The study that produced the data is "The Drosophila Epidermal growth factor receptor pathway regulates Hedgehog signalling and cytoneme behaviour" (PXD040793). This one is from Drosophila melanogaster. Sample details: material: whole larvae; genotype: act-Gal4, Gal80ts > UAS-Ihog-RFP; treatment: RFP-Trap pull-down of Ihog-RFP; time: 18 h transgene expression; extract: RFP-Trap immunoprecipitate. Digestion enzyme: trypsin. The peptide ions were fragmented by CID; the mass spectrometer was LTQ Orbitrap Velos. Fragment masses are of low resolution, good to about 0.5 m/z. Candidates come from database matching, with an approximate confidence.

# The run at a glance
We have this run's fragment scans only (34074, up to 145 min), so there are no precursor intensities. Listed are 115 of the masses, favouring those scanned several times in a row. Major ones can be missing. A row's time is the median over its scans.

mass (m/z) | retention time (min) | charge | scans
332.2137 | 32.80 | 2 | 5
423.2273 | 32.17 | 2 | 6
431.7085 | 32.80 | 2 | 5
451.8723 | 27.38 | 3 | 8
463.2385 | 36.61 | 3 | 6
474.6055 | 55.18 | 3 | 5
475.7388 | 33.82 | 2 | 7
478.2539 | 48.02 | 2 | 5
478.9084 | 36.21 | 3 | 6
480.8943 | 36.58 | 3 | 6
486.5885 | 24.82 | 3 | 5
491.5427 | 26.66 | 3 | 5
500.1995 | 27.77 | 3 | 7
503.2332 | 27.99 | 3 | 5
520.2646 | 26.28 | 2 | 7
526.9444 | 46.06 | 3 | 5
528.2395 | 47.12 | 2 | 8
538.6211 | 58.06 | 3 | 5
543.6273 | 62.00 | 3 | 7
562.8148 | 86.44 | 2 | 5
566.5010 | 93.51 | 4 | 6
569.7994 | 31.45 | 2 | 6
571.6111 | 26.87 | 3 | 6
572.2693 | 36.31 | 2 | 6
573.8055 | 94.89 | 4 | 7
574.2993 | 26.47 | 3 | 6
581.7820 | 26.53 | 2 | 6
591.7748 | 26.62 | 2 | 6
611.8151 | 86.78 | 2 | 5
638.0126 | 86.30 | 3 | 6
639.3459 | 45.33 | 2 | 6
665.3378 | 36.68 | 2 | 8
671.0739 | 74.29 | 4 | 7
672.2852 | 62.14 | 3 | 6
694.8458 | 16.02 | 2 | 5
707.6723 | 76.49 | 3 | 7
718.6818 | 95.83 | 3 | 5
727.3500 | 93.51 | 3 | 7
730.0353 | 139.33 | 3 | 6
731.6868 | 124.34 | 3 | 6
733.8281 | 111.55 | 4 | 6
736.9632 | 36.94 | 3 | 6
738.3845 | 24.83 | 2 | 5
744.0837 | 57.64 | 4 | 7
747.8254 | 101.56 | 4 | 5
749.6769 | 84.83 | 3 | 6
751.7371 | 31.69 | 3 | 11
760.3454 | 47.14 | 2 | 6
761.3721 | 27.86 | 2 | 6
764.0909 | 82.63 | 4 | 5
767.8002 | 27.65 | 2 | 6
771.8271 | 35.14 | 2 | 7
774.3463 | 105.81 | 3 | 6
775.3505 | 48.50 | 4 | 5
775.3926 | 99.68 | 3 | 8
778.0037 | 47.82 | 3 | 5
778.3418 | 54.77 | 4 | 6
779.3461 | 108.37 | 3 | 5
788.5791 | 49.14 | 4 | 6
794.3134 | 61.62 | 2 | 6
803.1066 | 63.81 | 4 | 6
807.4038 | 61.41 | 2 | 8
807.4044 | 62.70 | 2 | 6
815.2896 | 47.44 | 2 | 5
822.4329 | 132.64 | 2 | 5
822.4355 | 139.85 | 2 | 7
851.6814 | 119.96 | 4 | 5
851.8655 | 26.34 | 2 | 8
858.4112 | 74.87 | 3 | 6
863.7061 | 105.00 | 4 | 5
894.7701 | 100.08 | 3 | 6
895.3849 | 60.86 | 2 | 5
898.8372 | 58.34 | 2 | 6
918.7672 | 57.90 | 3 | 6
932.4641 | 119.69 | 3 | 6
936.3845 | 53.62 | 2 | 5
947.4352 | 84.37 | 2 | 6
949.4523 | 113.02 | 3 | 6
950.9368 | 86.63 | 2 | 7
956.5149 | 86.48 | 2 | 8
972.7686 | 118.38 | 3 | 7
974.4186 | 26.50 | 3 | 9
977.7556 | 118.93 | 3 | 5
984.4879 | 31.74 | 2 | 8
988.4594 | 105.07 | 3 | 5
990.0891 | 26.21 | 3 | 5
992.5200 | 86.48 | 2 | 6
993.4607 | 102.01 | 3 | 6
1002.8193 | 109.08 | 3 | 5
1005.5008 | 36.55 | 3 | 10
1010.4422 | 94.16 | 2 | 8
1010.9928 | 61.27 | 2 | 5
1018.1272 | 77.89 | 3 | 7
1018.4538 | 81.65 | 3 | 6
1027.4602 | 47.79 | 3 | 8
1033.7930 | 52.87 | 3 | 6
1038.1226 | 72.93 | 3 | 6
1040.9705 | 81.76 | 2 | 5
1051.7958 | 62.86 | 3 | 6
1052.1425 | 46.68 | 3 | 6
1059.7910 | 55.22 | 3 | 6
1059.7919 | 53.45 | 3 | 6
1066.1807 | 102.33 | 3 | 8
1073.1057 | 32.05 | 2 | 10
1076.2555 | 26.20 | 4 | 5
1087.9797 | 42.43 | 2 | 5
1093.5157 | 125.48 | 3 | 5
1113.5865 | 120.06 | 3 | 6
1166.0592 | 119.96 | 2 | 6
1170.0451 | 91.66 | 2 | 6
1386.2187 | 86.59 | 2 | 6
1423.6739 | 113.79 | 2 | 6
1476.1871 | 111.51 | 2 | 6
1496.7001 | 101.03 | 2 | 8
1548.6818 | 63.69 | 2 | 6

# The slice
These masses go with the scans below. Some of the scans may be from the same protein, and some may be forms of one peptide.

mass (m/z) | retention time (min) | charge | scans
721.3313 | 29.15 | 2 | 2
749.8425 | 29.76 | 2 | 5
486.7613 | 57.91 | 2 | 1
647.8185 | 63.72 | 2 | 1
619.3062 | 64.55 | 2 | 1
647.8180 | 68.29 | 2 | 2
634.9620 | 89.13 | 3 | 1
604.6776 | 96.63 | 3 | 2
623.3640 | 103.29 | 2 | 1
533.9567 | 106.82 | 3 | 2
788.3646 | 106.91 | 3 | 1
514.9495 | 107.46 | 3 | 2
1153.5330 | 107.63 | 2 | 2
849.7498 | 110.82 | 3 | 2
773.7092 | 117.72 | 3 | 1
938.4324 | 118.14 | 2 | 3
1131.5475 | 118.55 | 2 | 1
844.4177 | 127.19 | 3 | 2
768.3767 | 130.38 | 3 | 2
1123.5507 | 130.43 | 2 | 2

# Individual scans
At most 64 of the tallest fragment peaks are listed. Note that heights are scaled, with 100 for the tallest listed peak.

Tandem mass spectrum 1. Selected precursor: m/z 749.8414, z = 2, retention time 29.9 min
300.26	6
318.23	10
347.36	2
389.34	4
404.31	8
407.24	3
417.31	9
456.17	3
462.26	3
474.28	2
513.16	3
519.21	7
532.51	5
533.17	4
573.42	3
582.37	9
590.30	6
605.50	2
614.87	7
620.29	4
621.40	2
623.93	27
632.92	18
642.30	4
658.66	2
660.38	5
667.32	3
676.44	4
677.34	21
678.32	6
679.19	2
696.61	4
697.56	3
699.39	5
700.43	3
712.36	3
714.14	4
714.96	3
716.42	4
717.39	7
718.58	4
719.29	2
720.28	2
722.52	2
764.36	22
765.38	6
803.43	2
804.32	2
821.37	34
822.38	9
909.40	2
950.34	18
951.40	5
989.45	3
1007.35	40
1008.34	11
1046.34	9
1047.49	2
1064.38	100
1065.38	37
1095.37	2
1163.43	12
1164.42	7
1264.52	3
Rank 1: FSTVGGESGSAD[Carbamidomethyl]TAR
Reliability: uncertain, 45%
Alternatives: something else (uncertain, 55%)
Protein: Catalase (Cat, P17336), if the peptide is right
Assignments: y4 at 519.21; y5 at 590.30; y6 at 677.34; y8 at 821.37; y9 at 950.34; y10 at 1007.35; y11 at 1064.38; y12 at 1163.43; y12(2+) at 582.37; y13 at 1264.52; y13(2+) at 632.92; y14(2+) at 676.44; b7 at 678.32; b8 at 765.38; b9 at 822.38; b10 at 909.40; y7-18 at 716.42; y7-17 at 717.39; y8-18 at 803.43; y10-18 at 989.45; y11-18 at 1046.34; y13-18(2+) at 623.93; b3-18 at 318.23; b4-18 at 417.31; b5-18 at 474.28; a4 at 407.24; b7 iso1 at 679.19; y7-17 iso1 at 718.58; y9 iso1 at 951.40; y10 iso1 at 1008.34; y11 iso1 at 1065.38; y12 iso1 at 1164.42

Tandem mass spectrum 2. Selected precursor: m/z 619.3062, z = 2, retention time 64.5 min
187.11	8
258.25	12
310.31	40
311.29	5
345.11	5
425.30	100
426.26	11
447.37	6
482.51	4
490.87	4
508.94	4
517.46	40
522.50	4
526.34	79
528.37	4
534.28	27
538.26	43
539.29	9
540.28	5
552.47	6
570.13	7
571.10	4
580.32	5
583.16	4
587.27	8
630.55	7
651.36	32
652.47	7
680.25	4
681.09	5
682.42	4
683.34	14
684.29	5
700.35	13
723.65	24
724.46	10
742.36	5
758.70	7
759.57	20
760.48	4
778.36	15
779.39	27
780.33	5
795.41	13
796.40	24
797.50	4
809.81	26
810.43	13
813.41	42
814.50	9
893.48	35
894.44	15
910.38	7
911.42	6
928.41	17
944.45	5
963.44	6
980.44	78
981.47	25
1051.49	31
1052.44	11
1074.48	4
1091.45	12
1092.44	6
Rank 1: DAASNQLIDYK
Reliability: secure, 99%
Protein: Catalase (Cat, P17336)
Assignments: y2 at 310.31; y3 at 425.30; y4 at 538.26; y5 at 651.36; y6 at 779.39; y7 at 893.48; y7(2+) at 447.37; y8 at 980.44; y8(2+) at 490.87; y9 at 1051.49; y9(2+) at 526.34; b2 at 187.11; b3 at 258.25; b4 at 345.11; b6 at 587.27; b7 at 700.35; b8 at 813.41; b9 at 928.41; b10 at 1091.45; y8-17 at 963.44; b6-17 at 570.13; b7-18 at 682.42; b7-17 at 683.34; b8-18 at 795.41; b8-17 at 796.40; b9-18 at 910.38; b10-17 at 1074.48; y3 iso1 at 426.26; y4 iso1 at 539.29; y5 iso1 at 652.47; b7-17 iso1 at 684.29; y6 iso1 at 780.33; b8-17 iso1 at 797.50; b8 iso1 at 814.50; y7 iso1 at 894.44; y8 iso1 at 981.47; y9 iso1 at 1052.44; b10 iso1 at 1092.44

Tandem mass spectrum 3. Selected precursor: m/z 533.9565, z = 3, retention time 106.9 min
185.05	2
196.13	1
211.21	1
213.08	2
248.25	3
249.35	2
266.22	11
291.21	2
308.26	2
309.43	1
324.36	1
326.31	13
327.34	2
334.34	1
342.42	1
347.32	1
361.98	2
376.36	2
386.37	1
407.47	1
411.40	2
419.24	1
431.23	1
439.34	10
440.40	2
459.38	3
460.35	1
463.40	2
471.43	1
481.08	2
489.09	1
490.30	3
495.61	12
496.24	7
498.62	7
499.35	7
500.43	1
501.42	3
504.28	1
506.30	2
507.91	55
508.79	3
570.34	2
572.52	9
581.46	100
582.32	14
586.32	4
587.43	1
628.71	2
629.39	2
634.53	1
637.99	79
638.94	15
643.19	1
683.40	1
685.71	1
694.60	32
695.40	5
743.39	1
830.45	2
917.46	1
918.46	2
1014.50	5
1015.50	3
Rank 1: DPILFPSFIH[Carbamidomethyl]TQK
Reliability: favoured, 70%
Alternatives: something else (outside chance, 30%)
Protein: Catalase (Cat, P17336), if the peptide is right
Assignments: y8 at 1014.50; y8(2+) at 507.91; y9(2+) at 581.46; y10(2+) at 637.99; y11(2+) at 694.60; y11(3+) at 463.40; y12(3+) at 495.61; b2 at 213.08; b3 at 326.31; b4 at 439.34; b5 at 586.32; y9-18(2+) at 572.52; b3-18 at 308.26; b4 iso1 at 440.40; b5 iso1 at 587.43; y8 iso1 at 1015.50

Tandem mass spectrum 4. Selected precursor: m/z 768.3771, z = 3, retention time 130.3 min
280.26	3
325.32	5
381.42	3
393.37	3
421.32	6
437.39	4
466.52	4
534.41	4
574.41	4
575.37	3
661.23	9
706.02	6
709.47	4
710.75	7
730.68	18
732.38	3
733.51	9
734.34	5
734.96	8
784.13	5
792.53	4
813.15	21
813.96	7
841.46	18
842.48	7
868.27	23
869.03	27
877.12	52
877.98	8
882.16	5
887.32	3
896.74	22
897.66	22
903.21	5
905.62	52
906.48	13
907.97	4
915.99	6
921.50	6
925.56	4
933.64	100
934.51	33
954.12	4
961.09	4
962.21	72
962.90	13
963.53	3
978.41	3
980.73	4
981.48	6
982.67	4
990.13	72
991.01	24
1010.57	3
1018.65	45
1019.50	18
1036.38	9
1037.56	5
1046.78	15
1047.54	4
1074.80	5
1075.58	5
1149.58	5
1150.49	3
Rank 1: GPILLQD[Carbamidomethyl]VNFLDEMSHFDR
Reliability: uncertain, 45%
Alternatives: something else (uncertain, 55%)
Protein: Catalase (Cat, P17336), if the peptide is right
Assignments: y3 at 437.39; y4 at 574.41; y5 at 661.23; y6 at 792.53; y7 at 921.50; y8 at 1036.38; y9 at 1149.58; y11(2+) at 706.02; y13(2+) at 841.46; y14(2+) at 905.62; y15(2+) at 962.21; y16(2+) at 1018.65; b4 at 381.42; b16(2+) at 933.64; b14-18(2+) at 813.15; y14-18(2+) or y14-17(2+) at 896.74; y8 iso1 at 1037.56; y9 iso1 at 1150.49

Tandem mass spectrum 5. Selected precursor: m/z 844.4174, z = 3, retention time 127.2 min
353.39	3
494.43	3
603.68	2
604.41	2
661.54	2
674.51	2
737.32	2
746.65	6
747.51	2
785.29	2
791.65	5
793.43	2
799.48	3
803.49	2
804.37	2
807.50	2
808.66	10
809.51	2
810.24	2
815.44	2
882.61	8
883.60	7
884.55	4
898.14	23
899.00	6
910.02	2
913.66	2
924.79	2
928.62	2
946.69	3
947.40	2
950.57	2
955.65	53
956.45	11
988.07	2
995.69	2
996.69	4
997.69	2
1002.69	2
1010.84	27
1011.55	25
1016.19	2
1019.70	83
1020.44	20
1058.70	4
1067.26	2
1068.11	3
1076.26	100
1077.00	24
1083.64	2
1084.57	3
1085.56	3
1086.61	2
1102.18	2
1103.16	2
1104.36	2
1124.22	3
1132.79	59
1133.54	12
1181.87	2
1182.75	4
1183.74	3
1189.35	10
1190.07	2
Rank 1: GPILLQDVNFLDEMSHFDRER
Reliability: secure, 99%
Protein: Catalase (Cat, P17336)
Assignments: y12(2+) at 791.65; y14(2+) at 898.14; y15(2+) at 955.65; y16(2+) at 1019.70; y17(2+) at 1076.26; y18(2+) at 1132.79; y19(2+) at 1189.35; b5 at 494.43; y16-18(2+) or y16-17(2+) at 1010.84

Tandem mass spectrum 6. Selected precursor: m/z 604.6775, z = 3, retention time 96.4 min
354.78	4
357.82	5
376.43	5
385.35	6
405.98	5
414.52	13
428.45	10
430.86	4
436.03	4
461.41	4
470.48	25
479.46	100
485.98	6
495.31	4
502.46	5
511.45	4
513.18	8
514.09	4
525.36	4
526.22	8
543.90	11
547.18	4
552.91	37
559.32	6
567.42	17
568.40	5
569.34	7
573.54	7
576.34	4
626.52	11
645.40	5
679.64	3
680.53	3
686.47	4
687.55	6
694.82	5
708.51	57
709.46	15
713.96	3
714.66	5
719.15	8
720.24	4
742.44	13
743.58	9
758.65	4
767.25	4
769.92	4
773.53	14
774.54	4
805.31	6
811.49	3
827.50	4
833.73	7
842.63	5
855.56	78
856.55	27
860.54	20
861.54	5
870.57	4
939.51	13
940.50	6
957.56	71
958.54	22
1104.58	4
Rank 1: IRDPILFPSFIHTQK
Reliability: secure, 99%
Protein: Catalase (Cat, P17336)
Assignments: y5 at 626.52; y6 at 773.53; y7 at 860.54; y7(2+) at 430.86; y8 at 957.56; y8(2+) at 479.46; y9 at 1104.58; y9(2+) at 552.91; y12(2+) at 714.66; b3 at 385.35; b6 at 708.51; b7 at 855.56; b7(2+) at 428.45; b12(2+) at 719.15; y4-18 at 495.31; y8-18(2+) at 470.48; y9-18(2+) at 543.90; a5 or y14(3+) at 567.42; b6 iso1 at 709.46; y6 iso1 at 774.54; b7 iso1 at 856.55; y7 iso1 at 861.54; y8 iso1 at 958.54

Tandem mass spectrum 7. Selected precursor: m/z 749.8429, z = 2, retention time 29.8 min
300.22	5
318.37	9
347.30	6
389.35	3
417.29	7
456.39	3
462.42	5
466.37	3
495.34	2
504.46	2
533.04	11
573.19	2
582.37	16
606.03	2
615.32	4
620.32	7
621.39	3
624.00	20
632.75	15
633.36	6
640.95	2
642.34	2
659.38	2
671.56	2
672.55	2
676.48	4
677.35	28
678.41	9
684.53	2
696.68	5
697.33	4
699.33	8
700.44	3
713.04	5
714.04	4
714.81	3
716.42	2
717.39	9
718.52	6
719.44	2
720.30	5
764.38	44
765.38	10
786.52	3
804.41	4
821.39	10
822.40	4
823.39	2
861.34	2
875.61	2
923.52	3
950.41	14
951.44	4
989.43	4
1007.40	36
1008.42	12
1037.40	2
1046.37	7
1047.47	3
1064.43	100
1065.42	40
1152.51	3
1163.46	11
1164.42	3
Rank 1: FSTVGGE[Carbamidomethyl]SGSADTAR
Reliability: favoured, 75%
Alternatives: something else (outside chance, 25%)
Protein: Catalase (Cat, P17336), if the peptide is right
Assignments: y3 at 347.30; y6 at 620.32; y7 at 677.35; y8 at 764.38; y9 at 950.41; y10 at 1007.40; y11 at 1064.43; y11(2+) at 533.04; y12 at 1163.46; y12(2+) at 582.37; y13(2+) at 632.75; b8 at 822.40; b11 at 1037.40; b12 at 1152.51; y7-18 at 659.38; y10-18 at 989.43; y11-18 at 1046.37; y13-18(2+) at 624.00; b4-18 at 417.29; b7-18 at 717.39; b8-18 at 804.41; b9-18 at 861.34; y6 iso1 at 621.39; y7 iso1 at 678.41; y8 iso1 at 765.38; b8 iso1 at 823.39; y9 iso1 at 951.44; y10 iso1 at 1008.42; y11 iso1 at 1065.42; y12 iso1 at 1164.42

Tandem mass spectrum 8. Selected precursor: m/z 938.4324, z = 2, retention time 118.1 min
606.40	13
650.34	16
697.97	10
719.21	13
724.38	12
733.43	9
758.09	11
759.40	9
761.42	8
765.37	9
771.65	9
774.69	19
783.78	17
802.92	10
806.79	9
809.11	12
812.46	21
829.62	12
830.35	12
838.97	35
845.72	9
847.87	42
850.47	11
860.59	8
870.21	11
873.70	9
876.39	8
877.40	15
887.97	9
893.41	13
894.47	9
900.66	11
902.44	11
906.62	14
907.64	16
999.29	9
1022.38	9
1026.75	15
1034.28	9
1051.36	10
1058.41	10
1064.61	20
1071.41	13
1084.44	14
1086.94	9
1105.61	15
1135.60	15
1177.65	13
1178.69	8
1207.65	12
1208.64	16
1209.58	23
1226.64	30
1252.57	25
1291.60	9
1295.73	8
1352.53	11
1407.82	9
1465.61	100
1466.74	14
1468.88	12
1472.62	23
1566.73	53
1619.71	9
Rank 1: GAGAFGYFEVTHDITQY
Reliability: secure, 99%
Protein: Catalase (Cat, P17336)
Assignments: y7 at 877.40; y9 at 1105.61; y10 at 1252.57; y12 at 1472.62; y13 at 1619.71; b13 at 1352.53; b14 at 1465.61; b15 at 1566.73; b16(2+) at 847.87; b16-18(2+) at 838.97; a12 at 1209.58; b14 iso1 at 1466.74

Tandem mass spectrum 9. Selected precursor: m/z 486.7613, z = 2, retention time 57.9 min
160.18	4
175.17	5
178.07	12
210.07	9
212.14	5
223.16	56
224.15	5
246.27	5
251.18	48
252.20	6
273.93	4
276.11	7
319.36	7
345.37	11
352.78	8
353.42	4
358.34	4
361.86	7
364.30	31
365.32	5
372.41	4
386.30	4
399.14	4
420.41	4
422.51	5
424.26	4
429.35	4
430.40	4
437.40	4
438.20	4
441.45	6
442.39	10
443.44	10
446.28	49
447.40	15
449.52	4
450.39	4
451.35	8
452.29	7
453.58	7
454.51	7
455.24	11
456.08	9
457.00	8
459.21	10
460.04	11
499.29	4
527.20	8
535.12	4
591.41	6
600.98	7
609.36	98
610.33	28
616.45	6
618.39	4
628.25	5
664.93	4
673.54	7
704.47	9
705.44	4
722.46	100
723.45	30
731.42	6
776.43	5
Rank 1: SYLYTVAR
Reliability: secure, 99%
Protein: Isovaleryl-CoA dehydrogenase, mitochondrial (Ivd, Q9VSL9)
Assignments: y1 at 175.17; y2 at 246.27; y3 at 345.37; y4 at 446.28; y5 at 609.36; y6 at 722.46; y7(2+) at 443.44; b2 at 251.18; b3 at 364.30; b4 at 527.20; b5 at 628.25; y4-17 at 429.35; y5-18 at 591.41; y6-18 at 704.47; a2 at 223.16; a4 at 499.29; b3 iso1 at 365.32; y4 iso1 at 447.40; y6 iso1 at 723.45

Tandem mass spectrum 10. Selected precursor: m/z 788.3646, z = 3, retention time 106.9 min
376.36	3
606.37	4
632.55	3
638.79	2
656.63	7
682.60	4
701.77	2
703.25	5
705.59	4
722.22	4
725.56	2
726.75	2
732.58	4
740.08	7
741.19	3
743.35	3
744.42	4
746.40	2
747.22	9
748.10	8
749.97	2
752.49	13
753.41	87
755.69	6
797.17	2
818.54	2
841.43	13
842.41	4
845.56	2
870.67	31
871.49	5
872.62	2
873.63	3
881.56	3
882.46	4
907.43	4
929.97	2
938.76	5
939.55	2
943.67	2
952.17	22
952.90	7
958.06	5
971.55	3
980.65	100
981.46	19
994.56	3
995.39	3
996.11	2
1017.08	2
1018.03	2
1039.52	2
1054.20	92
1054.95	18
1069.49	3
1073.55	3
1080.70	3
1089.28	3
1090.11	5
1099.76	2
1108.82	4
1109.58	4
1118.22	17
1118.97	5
Rank 1: GAGAFGYFEVTH[Carbamidomethyl]DITQYC[Carbamidomethyl]AAK
Reliability: favoured, 70%
Alternatives: GAGAFGYFEVTHD[Carbamidomethyl]ITQYC[Carbamidomethyl]AAK (outside chance, 15%); something else (outside chance, 15%)
The doubt is over which residue is modified.
Protein: Catalase (Cat, P17336)
Assignments under the best match: y7 at 841.43; y9 at 1069.49; y12(2+) at 732.58; y14(2+) at 870.67; y15(2+) at 952.17; y16(2+) at 980.65; y17(2+) at 1054.20; y19(2+) at 1118.22; b17(2+) at 958.06; b19(2+) at 1073.55; y7 iso1 at 842.41

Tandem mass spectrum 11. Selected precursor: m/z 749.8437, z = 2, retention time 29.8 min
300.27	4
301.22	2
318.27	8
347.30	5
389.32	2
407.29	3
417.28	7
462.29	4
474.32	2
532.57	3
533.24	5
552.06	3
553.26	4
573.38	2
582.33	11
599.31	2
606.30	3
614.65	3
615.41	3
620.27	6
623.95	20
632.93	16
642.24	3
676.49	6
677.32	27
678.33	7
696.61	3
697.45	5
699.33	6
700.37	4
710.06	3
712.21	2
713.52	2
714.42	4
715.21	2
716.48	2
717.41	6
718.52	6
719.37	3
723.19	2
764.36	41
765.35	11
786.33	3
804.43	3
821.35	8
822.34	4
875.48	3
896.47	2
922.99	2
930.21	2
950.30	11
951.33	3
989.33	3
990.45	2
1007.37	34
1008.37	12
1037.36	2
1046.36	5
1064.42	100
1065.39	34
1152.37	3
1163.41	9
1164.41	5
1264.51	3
Rank 1: FSTVGGE[Carbamidomethyl]SGSADTAR
Reliability: favoured, 70%
Alternatives: something else (outside chance, 30%)
Protein: Catalase (Cat, P17336), if the peptide is right
Assignments: y3 at 347.30; y4 at 462.29; y5 at 533.24; y6 at 620.27; y7 at 677.32; y8 at 764.36; y9 at 950.30; y10 at 1007.37; y11 at 1064.42; y12 at 1163.41; y12(2+) at 582.33; y13 at 1264.51; y13(2+) at 632.93; b8 at 822.34; b11 at 1037.36; b12 at 1152.37; y10-18 at 989.33; y11-18 at 1046.36; y13-18(2+) at 623.95; b4-18 at 417.28; a4 at 407.29; y7 iso1 at 678.33; y8 iso1 at 765.35; y9 iso1 at 951.33; y10 iso1 at 1008.37; y11 iso1 at 1065.39; y12 iso1 at 1164.41

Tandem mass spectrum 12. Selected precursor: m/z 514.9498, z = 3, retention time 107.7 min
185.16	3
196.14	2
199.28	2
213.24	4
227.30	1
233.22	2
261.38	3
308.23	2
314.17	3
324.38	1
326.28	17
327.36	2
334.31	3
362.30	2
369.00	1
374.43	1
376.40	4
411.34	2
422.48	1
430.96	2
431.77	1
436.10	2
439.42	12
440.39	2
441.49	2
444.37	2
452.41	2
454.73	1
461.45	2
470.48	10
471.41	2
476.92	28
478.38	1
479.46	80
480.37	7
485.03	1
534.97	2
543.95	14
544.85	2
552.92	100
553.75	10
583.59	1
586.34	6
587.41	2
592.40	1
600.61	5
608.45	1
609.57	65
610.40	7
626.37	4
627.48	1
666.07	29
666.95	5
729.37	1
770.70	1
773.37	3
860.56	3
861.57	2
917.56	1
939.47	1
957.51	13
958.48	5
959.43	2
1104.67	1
Compared with scan 6, the neutral mass is about 269.18 Da lighter. The peaks in common include scan 6's y5, y6, y7, y7(2+), y8, y8(2+) and y9(2+). Shifted by that mass: scan 6's b6 to 439.42 (b4 here), b7 to 586.34 (b5 here).
Rank 1: DPILFPSFIHTQK
Reliability: secure, 99%
Protein: Catalase (Cat, P17336)
Assignments: y3 at 376.40; y5 at 626.37; y6 at 773.37; y7 at 860.56; y7(2+) at 430.96; y8 at 957.51; y8(2+) at 479.46; y9(2+) at 552.92; y10(2+) at 609.57; y11(2+) at 666.07; y12(3+) at 476.92; b2 at 213.24; b3 at 326.28; b4 at 439.42; b5 at 586.34; y8-18(2+) at 470.48; y9-18(2+) at 543.95; y10-18(2+) at 600.61; b3-18 at 308.23; a2 at 185.16; a4 at 411.34; b4 iso1 at 440.39; b5 iso1 at 587.41; y5 iso1 at 627.48; y7 iso1 at 861.57; y8 iso1 at 958.48

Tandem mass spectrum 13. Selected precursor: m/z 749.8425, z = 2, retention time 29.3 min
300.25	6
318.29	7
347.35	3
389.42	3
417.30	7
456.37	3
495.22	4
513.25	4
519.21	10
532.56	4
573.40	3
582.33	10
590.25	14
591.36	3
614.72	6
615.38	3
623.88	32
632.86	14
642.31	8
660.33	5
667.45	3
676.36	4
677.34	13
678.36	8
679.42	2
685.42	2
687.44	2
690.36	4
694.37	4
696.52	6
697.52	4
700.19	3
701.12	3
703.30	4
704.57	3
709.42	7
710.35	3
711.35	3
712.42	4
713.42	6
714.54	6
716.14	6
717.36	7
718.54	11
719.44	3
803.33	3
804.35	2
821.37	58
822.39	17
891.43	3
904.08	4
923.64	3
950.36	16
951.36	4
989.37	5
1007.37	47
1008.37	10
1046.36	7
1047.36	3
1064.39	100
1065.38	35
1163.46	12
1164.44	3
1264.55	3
Rank 1: FSTVGGESGSAD[Carbamidomethyl]TAR
Reliability: probable, 90%
Protein: Catalase (Cat, P17336)
Assignments: y4 at 519.21; y5 at 590.25; y6 at 677.34; y8 at 821.37; y9 at 950.36; y10 at 1007.37; y11 at 1064.39; y12 at 1163.46; y12(2+) at 582.33; y13 at 1264.55; y13(2+) at 632.86; y14(2+) at 676.36; y7-17 at 717.36; y8-18 at 803.33; y10-18 at 989.37; y11-18 at 1046.36; y13-18(2+) at 623.88; b4-18 at 417.30; b10-18 at 891.43; y5 iso1 at 591.36; y9 iso1 at 951.36; y10 iso1 at 1008.37; y11 iso1 at 1065.38; y12 iso1 at 1164.44

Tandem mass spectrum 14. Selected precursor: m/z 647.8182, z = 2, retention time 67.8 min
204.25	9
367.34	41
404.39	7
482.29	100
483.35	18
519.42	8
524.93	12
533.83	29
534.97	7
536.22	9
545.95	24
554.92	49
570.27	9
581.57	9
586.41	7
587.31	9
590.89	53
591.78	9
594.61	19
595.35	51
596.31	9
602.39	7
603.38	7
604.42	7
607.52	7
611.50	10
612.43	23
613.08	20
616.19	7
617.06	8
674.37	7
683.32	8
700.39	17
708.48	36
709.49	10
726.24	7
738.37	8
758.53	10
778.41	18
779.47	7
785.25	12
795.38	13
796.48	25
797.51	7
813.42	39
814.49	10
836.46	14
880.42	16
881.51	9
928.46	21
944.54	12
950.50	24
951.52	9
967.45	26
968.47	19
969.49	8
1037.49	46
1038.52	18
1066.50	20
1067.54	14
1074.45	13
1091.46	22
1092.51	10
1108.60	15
Rank 1: unassigned

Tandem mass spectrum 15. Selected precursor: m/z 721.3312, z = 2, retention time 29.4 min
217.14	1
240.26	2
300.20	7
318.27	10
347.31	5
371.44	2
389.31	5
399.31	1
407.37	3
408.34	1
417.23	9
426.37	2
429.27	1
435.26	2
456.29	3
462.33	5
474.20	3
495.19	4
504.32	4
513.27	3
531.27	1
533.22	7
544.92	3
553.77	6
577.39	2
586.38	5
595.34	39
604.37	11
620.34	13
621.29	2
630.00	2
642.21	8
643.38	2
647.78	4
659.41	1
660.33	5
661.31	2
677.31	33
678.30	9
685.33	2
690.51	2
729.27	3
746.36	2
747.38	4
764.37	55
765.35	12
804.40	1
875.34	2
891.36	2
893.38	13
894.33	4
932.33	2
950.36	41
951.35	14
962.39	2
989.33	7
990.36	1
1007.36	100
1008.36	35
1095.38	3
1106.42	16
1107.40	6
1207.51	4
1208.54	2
Compared with scan 13, the neutral mass is about 57.02 Da lighter. Shifted by that mass: that scan's y4 to 462.33, y5 to 533.22, y6 to 620.34, y8 to 764.37, y9 to 893.38.
Rank 1: FSTVGGESGSADTAR
Reliability: secure, 99%
Protein: Catalase (Cat, P17336)
Assignments: y3 at 347.31; y4 at 462.33; y5 at 533.22; y6 at 620.34; y7 at 677.31; y8 at 764.37; y9 at 893.38; y10 at 950.36; y11 at 1007.36; y11(2+) at 504.32; y12 at 1106.42; y12(2+) at 553.77; y13 at 1207.51; y13(2+) at 604.37; y14(2+) at 647.78; b4 at 435.26; b8 at 765.35; b12 at 1095.38; y8-18 at 746.36; y9-18 at 875.34; y11-18 at 989.33; y13-18(2+) at 595.34; b2-18 at 217.14; b3-18 at 318.27; b4-18 at 417.23; b5-18 at 474.20; b6-18 at 531.27; b10-18 at 891.36; b11-18 at 962.39; y6 iso1 at 621.29; y9 iso1 at 894.33; y10 iso1 at 951.35; y11 iso1 at 1008.36; y12 iso1 at 1107.40; y13 iso1 at 1208.54

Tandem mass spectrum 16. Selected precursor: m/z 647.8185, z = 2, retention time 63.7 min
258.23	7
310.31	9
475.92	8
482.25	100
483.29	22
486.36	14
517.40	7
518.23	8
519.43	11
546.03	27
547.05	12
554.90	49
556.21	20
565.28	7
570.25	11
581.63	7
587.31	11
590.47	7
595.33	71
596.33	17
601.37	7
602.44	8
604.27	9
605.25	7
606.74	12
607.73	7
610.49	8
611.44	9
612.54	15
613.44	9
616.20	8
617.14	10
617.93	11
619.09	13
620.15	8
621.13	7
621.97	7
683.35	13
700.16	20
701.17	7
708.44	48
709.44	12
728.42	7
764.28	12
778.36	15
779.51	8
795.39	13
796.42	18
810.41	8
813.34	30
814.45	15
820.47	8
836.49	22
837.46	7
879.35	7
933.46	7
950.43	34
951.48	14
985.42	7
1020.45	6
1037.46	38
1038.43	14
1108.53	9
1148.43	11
Compared with scan 2, the neutral mass is about 57.02 Da heavier. Shared peaks include that scan's b3, b6, b7, b8 and y2. Moved by the same mass: that scan's b9 to 985.42, b10 to 1148.43, y3 to 482.25, y4 to 595.33, y5 to 708.44.
Rank 1: DAASNQLID[Carbamidomethyl]YK
Reliability: probable, 90%
Protein: Catalase (Cat, P17336)
Assignments: y2 at 310.31; y3 at 482.25; y4 at 595.33; y5 at 708.44; y6 at 836.49; y7 at 950.43; y7(2+) at 475.92; y8 at 1037.46; y8(2+) at 519.43; y9 at 1108.53; y9(2+) at 554.90; y10(2+) at 590.47; b3 at 258.23; b6 at 587.31; b7 at 700.16; b8 at 813.34; b9 at 985.42; b10 at 1148.43; y7-17 at 933.46; y8-17 at 1020.45; b6-17 at 570.25; b7-17 at 683.35; b8-18 at 795.39; b8-17 at 796.42; y3 iso1 at 483.29; y4 iso1 at 596.33; b7 iso1 at 701.17; y5 iso1 at 709.44; b8 iso1 at 814.45; y6 iso1 at 837.46; y7 iso1 at 951.48; y8 iso1 at 1038.43

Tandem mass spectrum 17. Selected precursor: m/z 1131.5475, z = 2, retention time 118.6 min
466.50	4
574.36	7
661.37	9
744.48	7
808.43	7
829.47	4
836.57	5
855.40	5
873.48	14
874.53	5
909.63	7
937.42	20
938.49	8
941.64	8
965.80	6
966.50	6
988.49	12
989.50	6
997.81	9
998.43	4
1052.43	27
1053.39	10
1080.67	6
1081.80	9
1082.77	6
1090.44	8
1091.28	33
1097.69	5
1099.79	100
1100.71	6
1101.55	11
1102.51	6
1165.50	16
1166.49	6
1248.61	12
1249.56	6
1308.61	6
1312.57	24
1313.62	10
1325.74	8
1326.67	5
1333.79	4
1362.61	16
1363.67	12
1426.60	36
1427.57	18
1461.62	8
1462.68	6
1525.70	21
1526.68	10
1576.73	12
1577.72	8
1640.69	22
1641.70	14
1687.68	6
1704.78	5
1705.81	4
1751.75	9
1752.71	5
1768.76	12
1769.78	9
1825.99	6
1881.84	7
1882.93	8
Rank 1: GPILLQDVNFLDEM[Oxidation]SHFDR
Reliability: secure, 99%
Protein: Catalase (Cat, P17336)
Assignments: y4 at 574.36; y5 at 661.37; y7 at 937.42; y8 at 1052.43; y9 at 1165.50; y10 at 1312.57; y11 at 1426.60; y12 at 1525.70; y13 at 1640.69; y14 at 1768.76; y15 at 1881.84; y15(2+) at 941.64; b8 at 836.57; b10 at 1097.69; b12 at 1325.74; b16 at 1825.99; y14-17 at 1751.75; b10-17 at 1080.67; b12-17 at 1308.61; y7 iso1 at 938.49; y8 iso1 at 1053.39; y9 iso1 at 1166.49; y10 iso1 at 1313.62; b12 iso1 at 1326.67; y11 iso1 at 1427.57; y12 iso1 at 1526.68; y13 iso1 at 1641.70; y14-17 iso1 at 1752.71; y14 iso1 at 1769.78; y15 iso1 at 1882.93

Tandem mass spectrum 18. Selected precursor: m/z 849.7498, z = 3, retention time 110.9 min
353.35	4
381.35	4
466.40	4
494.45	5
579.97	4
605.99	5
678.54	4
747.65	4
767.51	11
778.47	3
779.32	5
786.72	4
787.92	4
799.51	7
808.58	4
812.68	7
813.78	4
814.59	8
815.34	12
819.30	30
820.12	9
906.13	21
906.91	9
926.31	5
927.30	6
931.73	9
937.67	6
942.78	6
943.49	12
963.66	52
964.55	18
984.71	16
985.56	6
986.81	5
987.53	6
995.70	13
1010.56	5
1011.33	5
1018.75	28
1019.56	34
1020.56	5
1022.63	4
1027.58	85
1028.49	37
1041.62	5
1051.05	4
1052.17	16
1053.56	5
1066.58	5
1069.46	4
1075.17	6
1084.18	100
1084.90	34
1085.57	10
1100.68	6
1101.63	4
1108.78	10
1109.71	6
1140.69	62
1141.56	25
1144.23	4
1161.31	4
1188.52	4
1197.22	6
Compared with scan 5, this peptide measures about 16.00 Da heavier. The peaks in common include scan 5's b5. Shifted by that mass, divided by the ion's charge: scan 5's y12(2+) to 799.51, y14(2+) to 906.13, y15(2+) to 963.66, y16(2+) to 1027.58, y17(2+) to 1084.18.
Rank 1: GPILLQDVNFLDEM[Oxidation]SHFDRER
Reliability: probable, 90%
Protein: Catalase (Cat, P17336)
Assignments: y12(2+) at 799.51; y14(2+) at 906.13; y15(2+) at 963.66; y16(2+) at 1027.58; y17(2+) at 1084.18; y18(2+) at 1140.69; y19(2+) at 1197.22; b4 at 381.35; b5 at 494.45; b11(2+) at 605.99; y16-18(2+) or y16-17(2+) at 1018.75

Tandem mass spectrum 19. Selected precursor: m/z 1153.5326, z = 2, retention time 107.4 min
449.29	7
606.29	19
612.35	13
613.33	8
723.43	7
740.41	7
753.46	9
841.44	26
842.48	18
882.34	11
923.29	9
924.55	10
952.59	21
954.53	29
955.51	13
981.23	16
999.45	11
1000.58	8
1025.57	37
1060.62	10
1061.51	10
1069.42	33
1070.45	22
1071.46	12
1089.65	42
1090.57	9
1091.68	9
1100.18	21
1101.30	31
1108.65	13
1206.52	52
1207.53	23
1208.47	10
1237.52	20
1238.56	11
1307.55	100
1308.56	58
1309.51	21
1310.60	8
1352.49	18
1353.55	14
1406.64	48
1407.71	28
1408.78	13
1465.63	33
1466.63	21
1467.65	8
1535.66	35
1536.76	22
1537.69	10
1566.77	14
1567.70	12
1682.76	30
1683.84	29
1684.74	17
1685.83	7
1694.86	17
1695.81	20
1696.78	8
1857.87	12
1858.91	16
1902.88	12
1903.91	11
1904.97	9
Relative to scan 8, the neutral mass is about 430.20 Da heavier. Shared peaks include that scan's b13, b14 and b15. Moved by the same mass: that scan's y7 to 1307.55 (y11 here), y9 to 1535.66 (y13 here), y10 to 1682.76 (y14 here), y12 to 1902.88 (y16 here).
Rank 1: GAGAFGYFEVTHDITQYC[Carbamidomethyl]AAK
Reliability: secure, 99%
Protein: Catalase (Cat, P17336)
Assignments: y4 at 449.29; y5 at 612.35; y6 at 740.41; y7 at 841.44; y8 at 954.53; y9 at 1069.42; y10 at 1206.52; y11 at 1307.55; y12 at 1406.64; y13 at 1535.66; y14 at 1682.76; y16 at 1902.88; y17(2+) at 1025.57; y19(2+) at 1089.65; b10 at 999.45; b12 at 1237.52; b13 at 1352.49; b14 at 1465.63; b15 at 1566.77; b16 at 1694.86; b17 at 1857.87; y6-17 at 723.43; b7-18 at 606.29; b9-18 at 882.34; y7 iso1 at 842.48; y8 iso1 at 955.51; b10 iso1 at 1000.58; y9 iso1 at 1070.45; y10 iso1 at 1207.53; b12 iso1 at 1238.56; y11 iso1 at 1308.56; b13 iso1 at 1353.55; y12 iso1 at 1407.71; b14 iso1 at 1466.63; y13 iso1 at 1536.76; b15 iso1 at 1567.70; y14 iso1 at 1683.84; b16 iso1 at 1695.81; b17 iso1 at 1858.91; y16 iso1 at 1903.91

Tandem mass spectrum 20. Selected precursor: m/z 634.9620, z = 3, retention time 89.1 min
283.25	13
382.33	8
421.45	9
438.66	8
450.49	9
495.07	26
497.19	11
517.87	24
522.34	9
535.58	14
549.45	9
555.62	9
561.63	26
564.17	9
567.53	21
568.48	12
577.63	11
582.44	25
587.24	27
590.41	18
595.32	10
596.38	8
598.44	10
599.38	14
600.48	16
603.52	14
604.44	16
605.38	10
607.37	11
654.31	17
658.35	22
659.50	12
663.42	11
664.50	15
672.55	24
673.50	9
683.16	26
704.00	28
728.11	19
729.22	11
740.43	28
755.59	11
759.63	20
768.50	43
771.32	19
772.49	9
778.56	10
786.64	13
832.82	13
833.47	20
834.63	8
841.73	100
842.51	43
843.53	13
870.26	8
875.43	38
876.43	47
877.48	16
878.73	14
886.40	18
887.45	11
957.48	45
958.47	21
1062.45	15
Rank 1: GYFEVTHDITQYC[Carbamidomethyl]AAK
Reliability: secure, 99%
Protein: Catalase (Cat, P17336)
Assignments: y6 at 740.43; y9(2+) at 535.58; y11(2+) at 654.31; y12(2+) at 704.00; y13(2+) at 768.50; b4 at 497.19; b9 at 1062.45; b10(2+) at 582.44; b12(2+) at 728.11; y14(2+) or y7 at 841.73

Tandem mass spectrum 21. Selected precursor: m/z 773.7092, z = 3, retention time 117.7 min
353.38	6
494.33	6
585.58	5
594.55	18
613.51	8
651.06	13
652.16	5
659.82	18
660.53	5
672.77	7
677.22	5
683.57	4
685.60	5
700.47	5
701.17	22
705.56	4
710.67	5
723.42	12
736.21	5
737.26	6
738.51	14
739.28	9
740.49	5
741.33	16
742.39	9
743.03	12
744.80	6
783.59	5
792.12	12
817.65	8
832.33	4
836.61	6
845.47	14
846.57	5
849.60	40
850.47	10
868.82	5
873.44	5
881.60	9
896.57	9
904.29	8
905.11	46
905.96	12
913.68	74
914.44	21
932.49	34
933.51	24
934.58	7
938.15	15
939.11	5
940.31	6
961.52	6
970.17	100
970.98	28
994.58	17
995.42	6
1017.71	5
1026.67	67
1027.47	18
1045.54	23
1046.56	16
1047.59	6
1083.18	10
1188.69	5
Rank 1: GPILLQDVNFLDEM[Oxidation]SH[Carbamidomethyl]FDR
Reliability: outside chance, 35%
Alternatives: GPILLQDVNFLDE[Carbamidomethyl]M[Oxidation]SHFDR (outside chance, 15%); GPILLQDVNFLDEM[Oxidation]SHFD[Carbamidomethyl]R (outside chance, 15%); something else (outside chance, 35%)
The doubt is over which residue is modified.
Protein: Catalase (Cat, P17336), if the peptide is right
Assignments under the best match: y7 at 994.58; y10(2+) at 685.60; y12(2+) at 792.12; y13(2+) at 849.60; y14(2+) at 913.68; y15(2+) at 970.17; y16(2+) at 1026.67; y17(2+) at 1083.18; b5 at 494.33; b7 at 737.26; b8 at 836.61; b9-18 at 932.49; b9-18 iso1 at 933.51; y7 iso1 at 995.42

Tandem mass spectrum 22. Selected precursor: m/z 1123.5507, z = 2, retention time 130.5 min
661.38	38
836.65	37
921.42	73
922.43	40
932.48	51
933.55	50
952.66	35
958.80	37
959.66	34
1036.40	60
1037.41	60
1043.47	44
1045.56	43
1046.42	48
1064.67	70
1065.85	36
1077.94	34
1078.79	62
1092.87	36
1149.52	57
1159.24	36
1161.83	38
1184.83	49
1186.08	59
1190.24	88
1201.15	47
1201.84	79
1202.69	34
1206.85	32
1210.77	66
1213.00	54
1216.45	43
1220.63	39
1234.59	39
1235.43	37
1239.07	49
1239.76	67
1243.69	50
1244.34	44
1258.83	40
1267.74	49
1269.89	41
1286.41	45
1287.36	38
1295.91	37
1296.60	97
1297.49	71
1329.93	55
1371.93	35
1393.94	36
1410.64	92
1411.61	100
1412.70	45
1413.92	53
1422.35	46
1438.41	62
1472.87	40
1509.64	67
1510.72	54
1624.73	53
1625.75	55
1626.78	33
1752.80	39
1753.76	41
Relative to scan 17, the neutral mass is about 15.99 Da lighter. Shared peaks include that scan's b8 and y5. Moved by the same mass: scan 17's y7 to 921.42, y8 to 1036.40, y9 to 1149.52, y10 to 1296.60, y11 to 1410.64.
Rank 1: GPILLQDVNFLDEMSHFDR
Reliability: secure, 99%
Protein: Catalase (Cat, P17336)
Assignments: y5 at 661.38; y7 at 921.42; y8 at 1036.40; y9 at 1149.52; y10 at 1296.60; y11 at 1410.64; y12 at 1509.64; y13 at 1624.73; y14 at 1752.80; b8 at 836.65; b11 at 1210.77; y7 iso1 at 922.43; y10 iso1 at 1297.49; y11 iso1 at 1411.61; y12 iso1 at 1510.72; y13 iso1 at 1625.75; y14 iso1 at 1753.76

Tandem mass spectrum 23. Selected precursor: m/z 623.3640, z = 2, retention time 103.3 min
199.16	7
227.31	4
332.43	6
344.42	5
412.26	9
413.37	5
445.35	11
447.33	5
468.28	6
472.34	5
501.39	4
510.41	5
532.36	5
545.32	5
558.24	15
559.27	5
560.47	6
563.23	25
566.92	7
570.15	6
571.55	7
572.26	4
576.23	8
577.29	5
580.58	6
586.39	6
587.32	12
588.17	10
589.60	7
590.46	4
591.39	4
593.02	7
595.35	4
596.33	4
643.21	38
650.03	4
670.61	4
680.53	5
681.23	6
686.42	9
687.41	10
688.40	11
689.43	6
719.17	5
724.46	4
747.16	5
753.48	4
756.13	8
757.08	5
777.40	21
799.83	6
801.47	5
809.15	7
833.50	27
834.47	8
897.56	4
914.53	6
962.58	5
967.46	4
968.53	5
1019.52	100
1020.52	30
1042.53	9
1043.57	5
Rank 1: LIGEFQLLQGK
Reliability: secure, 99%
Protein: Isovaleryl-CoA dehydrogenase, mitochondrial (Ivd, Q9VSL9)
Assignments: y4 at 445.35; y5 at 558.24; y6 at 686.42; y7 at 833.50; y8 at 962.58; y9 at 1019.52; b2 at 227.31; b5 at 560.47; b6 at 688.40; b7 at 801.47; b8 at 914.53; b9 at 1042.53; b8-17 at 897.56; a2 at 199.16; y5 iso1 at 559.27; b6 iso1 at 689.43; y7 iso1 at 834.47; y9 iso1 at 1020.52; b9 iso1 at 1043.57

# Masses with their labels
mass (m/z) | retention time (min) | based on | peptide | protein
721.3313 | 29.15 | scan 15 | FSTVGGESGSADTAR | Cat
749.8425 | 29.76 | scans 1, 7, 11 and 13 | FSTVGGESGSAD[Carbamidomethyl]TAR | Cat
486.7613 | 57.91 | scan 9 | SYLYTVAR | Ivd
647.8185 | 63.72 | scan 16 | DAASNQLID[Carbamidomethyl]YK | Cat
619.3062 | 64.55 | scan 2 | DAASNQLIDYK | Cat
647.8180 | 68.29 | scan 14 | unknown | -
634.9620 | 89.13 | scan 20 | GYFEVTHDITQYC[Carbamidomethyl]AAK | Cat
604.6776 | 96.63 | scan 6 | IRDPILFPSFIHTQK | Cat
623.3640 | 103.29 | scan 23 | LIGEFQLLQGK | Ivd
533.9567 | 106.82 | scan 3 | DPILFPSFIH[Carbamidomethyl]TQK (uncertain) | Cat, if the peptide is right
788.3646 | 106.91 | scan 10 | GAGAFGYFEVTH[Carbamidomethyl]DITQYC[Carbamidomethyl]AAK (site uncertain) | Cat
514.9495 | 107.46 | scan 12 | DPILFPSFIHTQK | Cat
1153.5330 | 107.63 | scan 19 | GAGAFGYFEVTHDITQYC[Carbamidomethyl]AAK | Cat
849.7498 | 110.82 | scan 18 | GPILLQDVNFLDEM[Oxidation]SHFDRER | Cat
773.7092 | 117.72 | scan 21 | GPILLQDVNFLDEM[Oxidation]SH[Carbamidomethyl]FDR (only a guess) | Cat, if the peptide is right
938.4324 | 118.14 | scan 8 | GAGAFGYFEVTHDITQY | Cat
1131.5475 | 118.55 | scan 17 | GPILLQDVNFLDEM[Oxidation]SHFDR | Cat
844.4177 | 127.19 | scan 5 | GPILLQDVNFLDEMSHFDRER | Cat
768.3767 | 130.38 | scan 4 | GPILLQD[Carbamidomethyl]VNFLDEMSHFDR (only a guess) | Cat, if the peptide is right
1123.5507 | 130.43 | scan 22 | GPILLQDVNFLDEMSHFDR | Cat

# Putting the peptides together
- Scans 2, 5, 6, 8, 10, 12, 13, 15, 16, 17, 18, 19, 20 and 22: 9 peptides of Catalase (Cat, P17336). These scans cover residues 5-15, 46-66, 76-96, 111-125 and 153-167 of its 506 residues. Scans 1, 3, 4, 7, 11 and 21 may belong here too.
- Scans 9 and 23: 2 peptides of Isovaleryl-CoA dehydrogenase, mitochondrial (Ivd, Q9VSL9). These scans cover residues 312-322 and 335-342 of its 420 residues.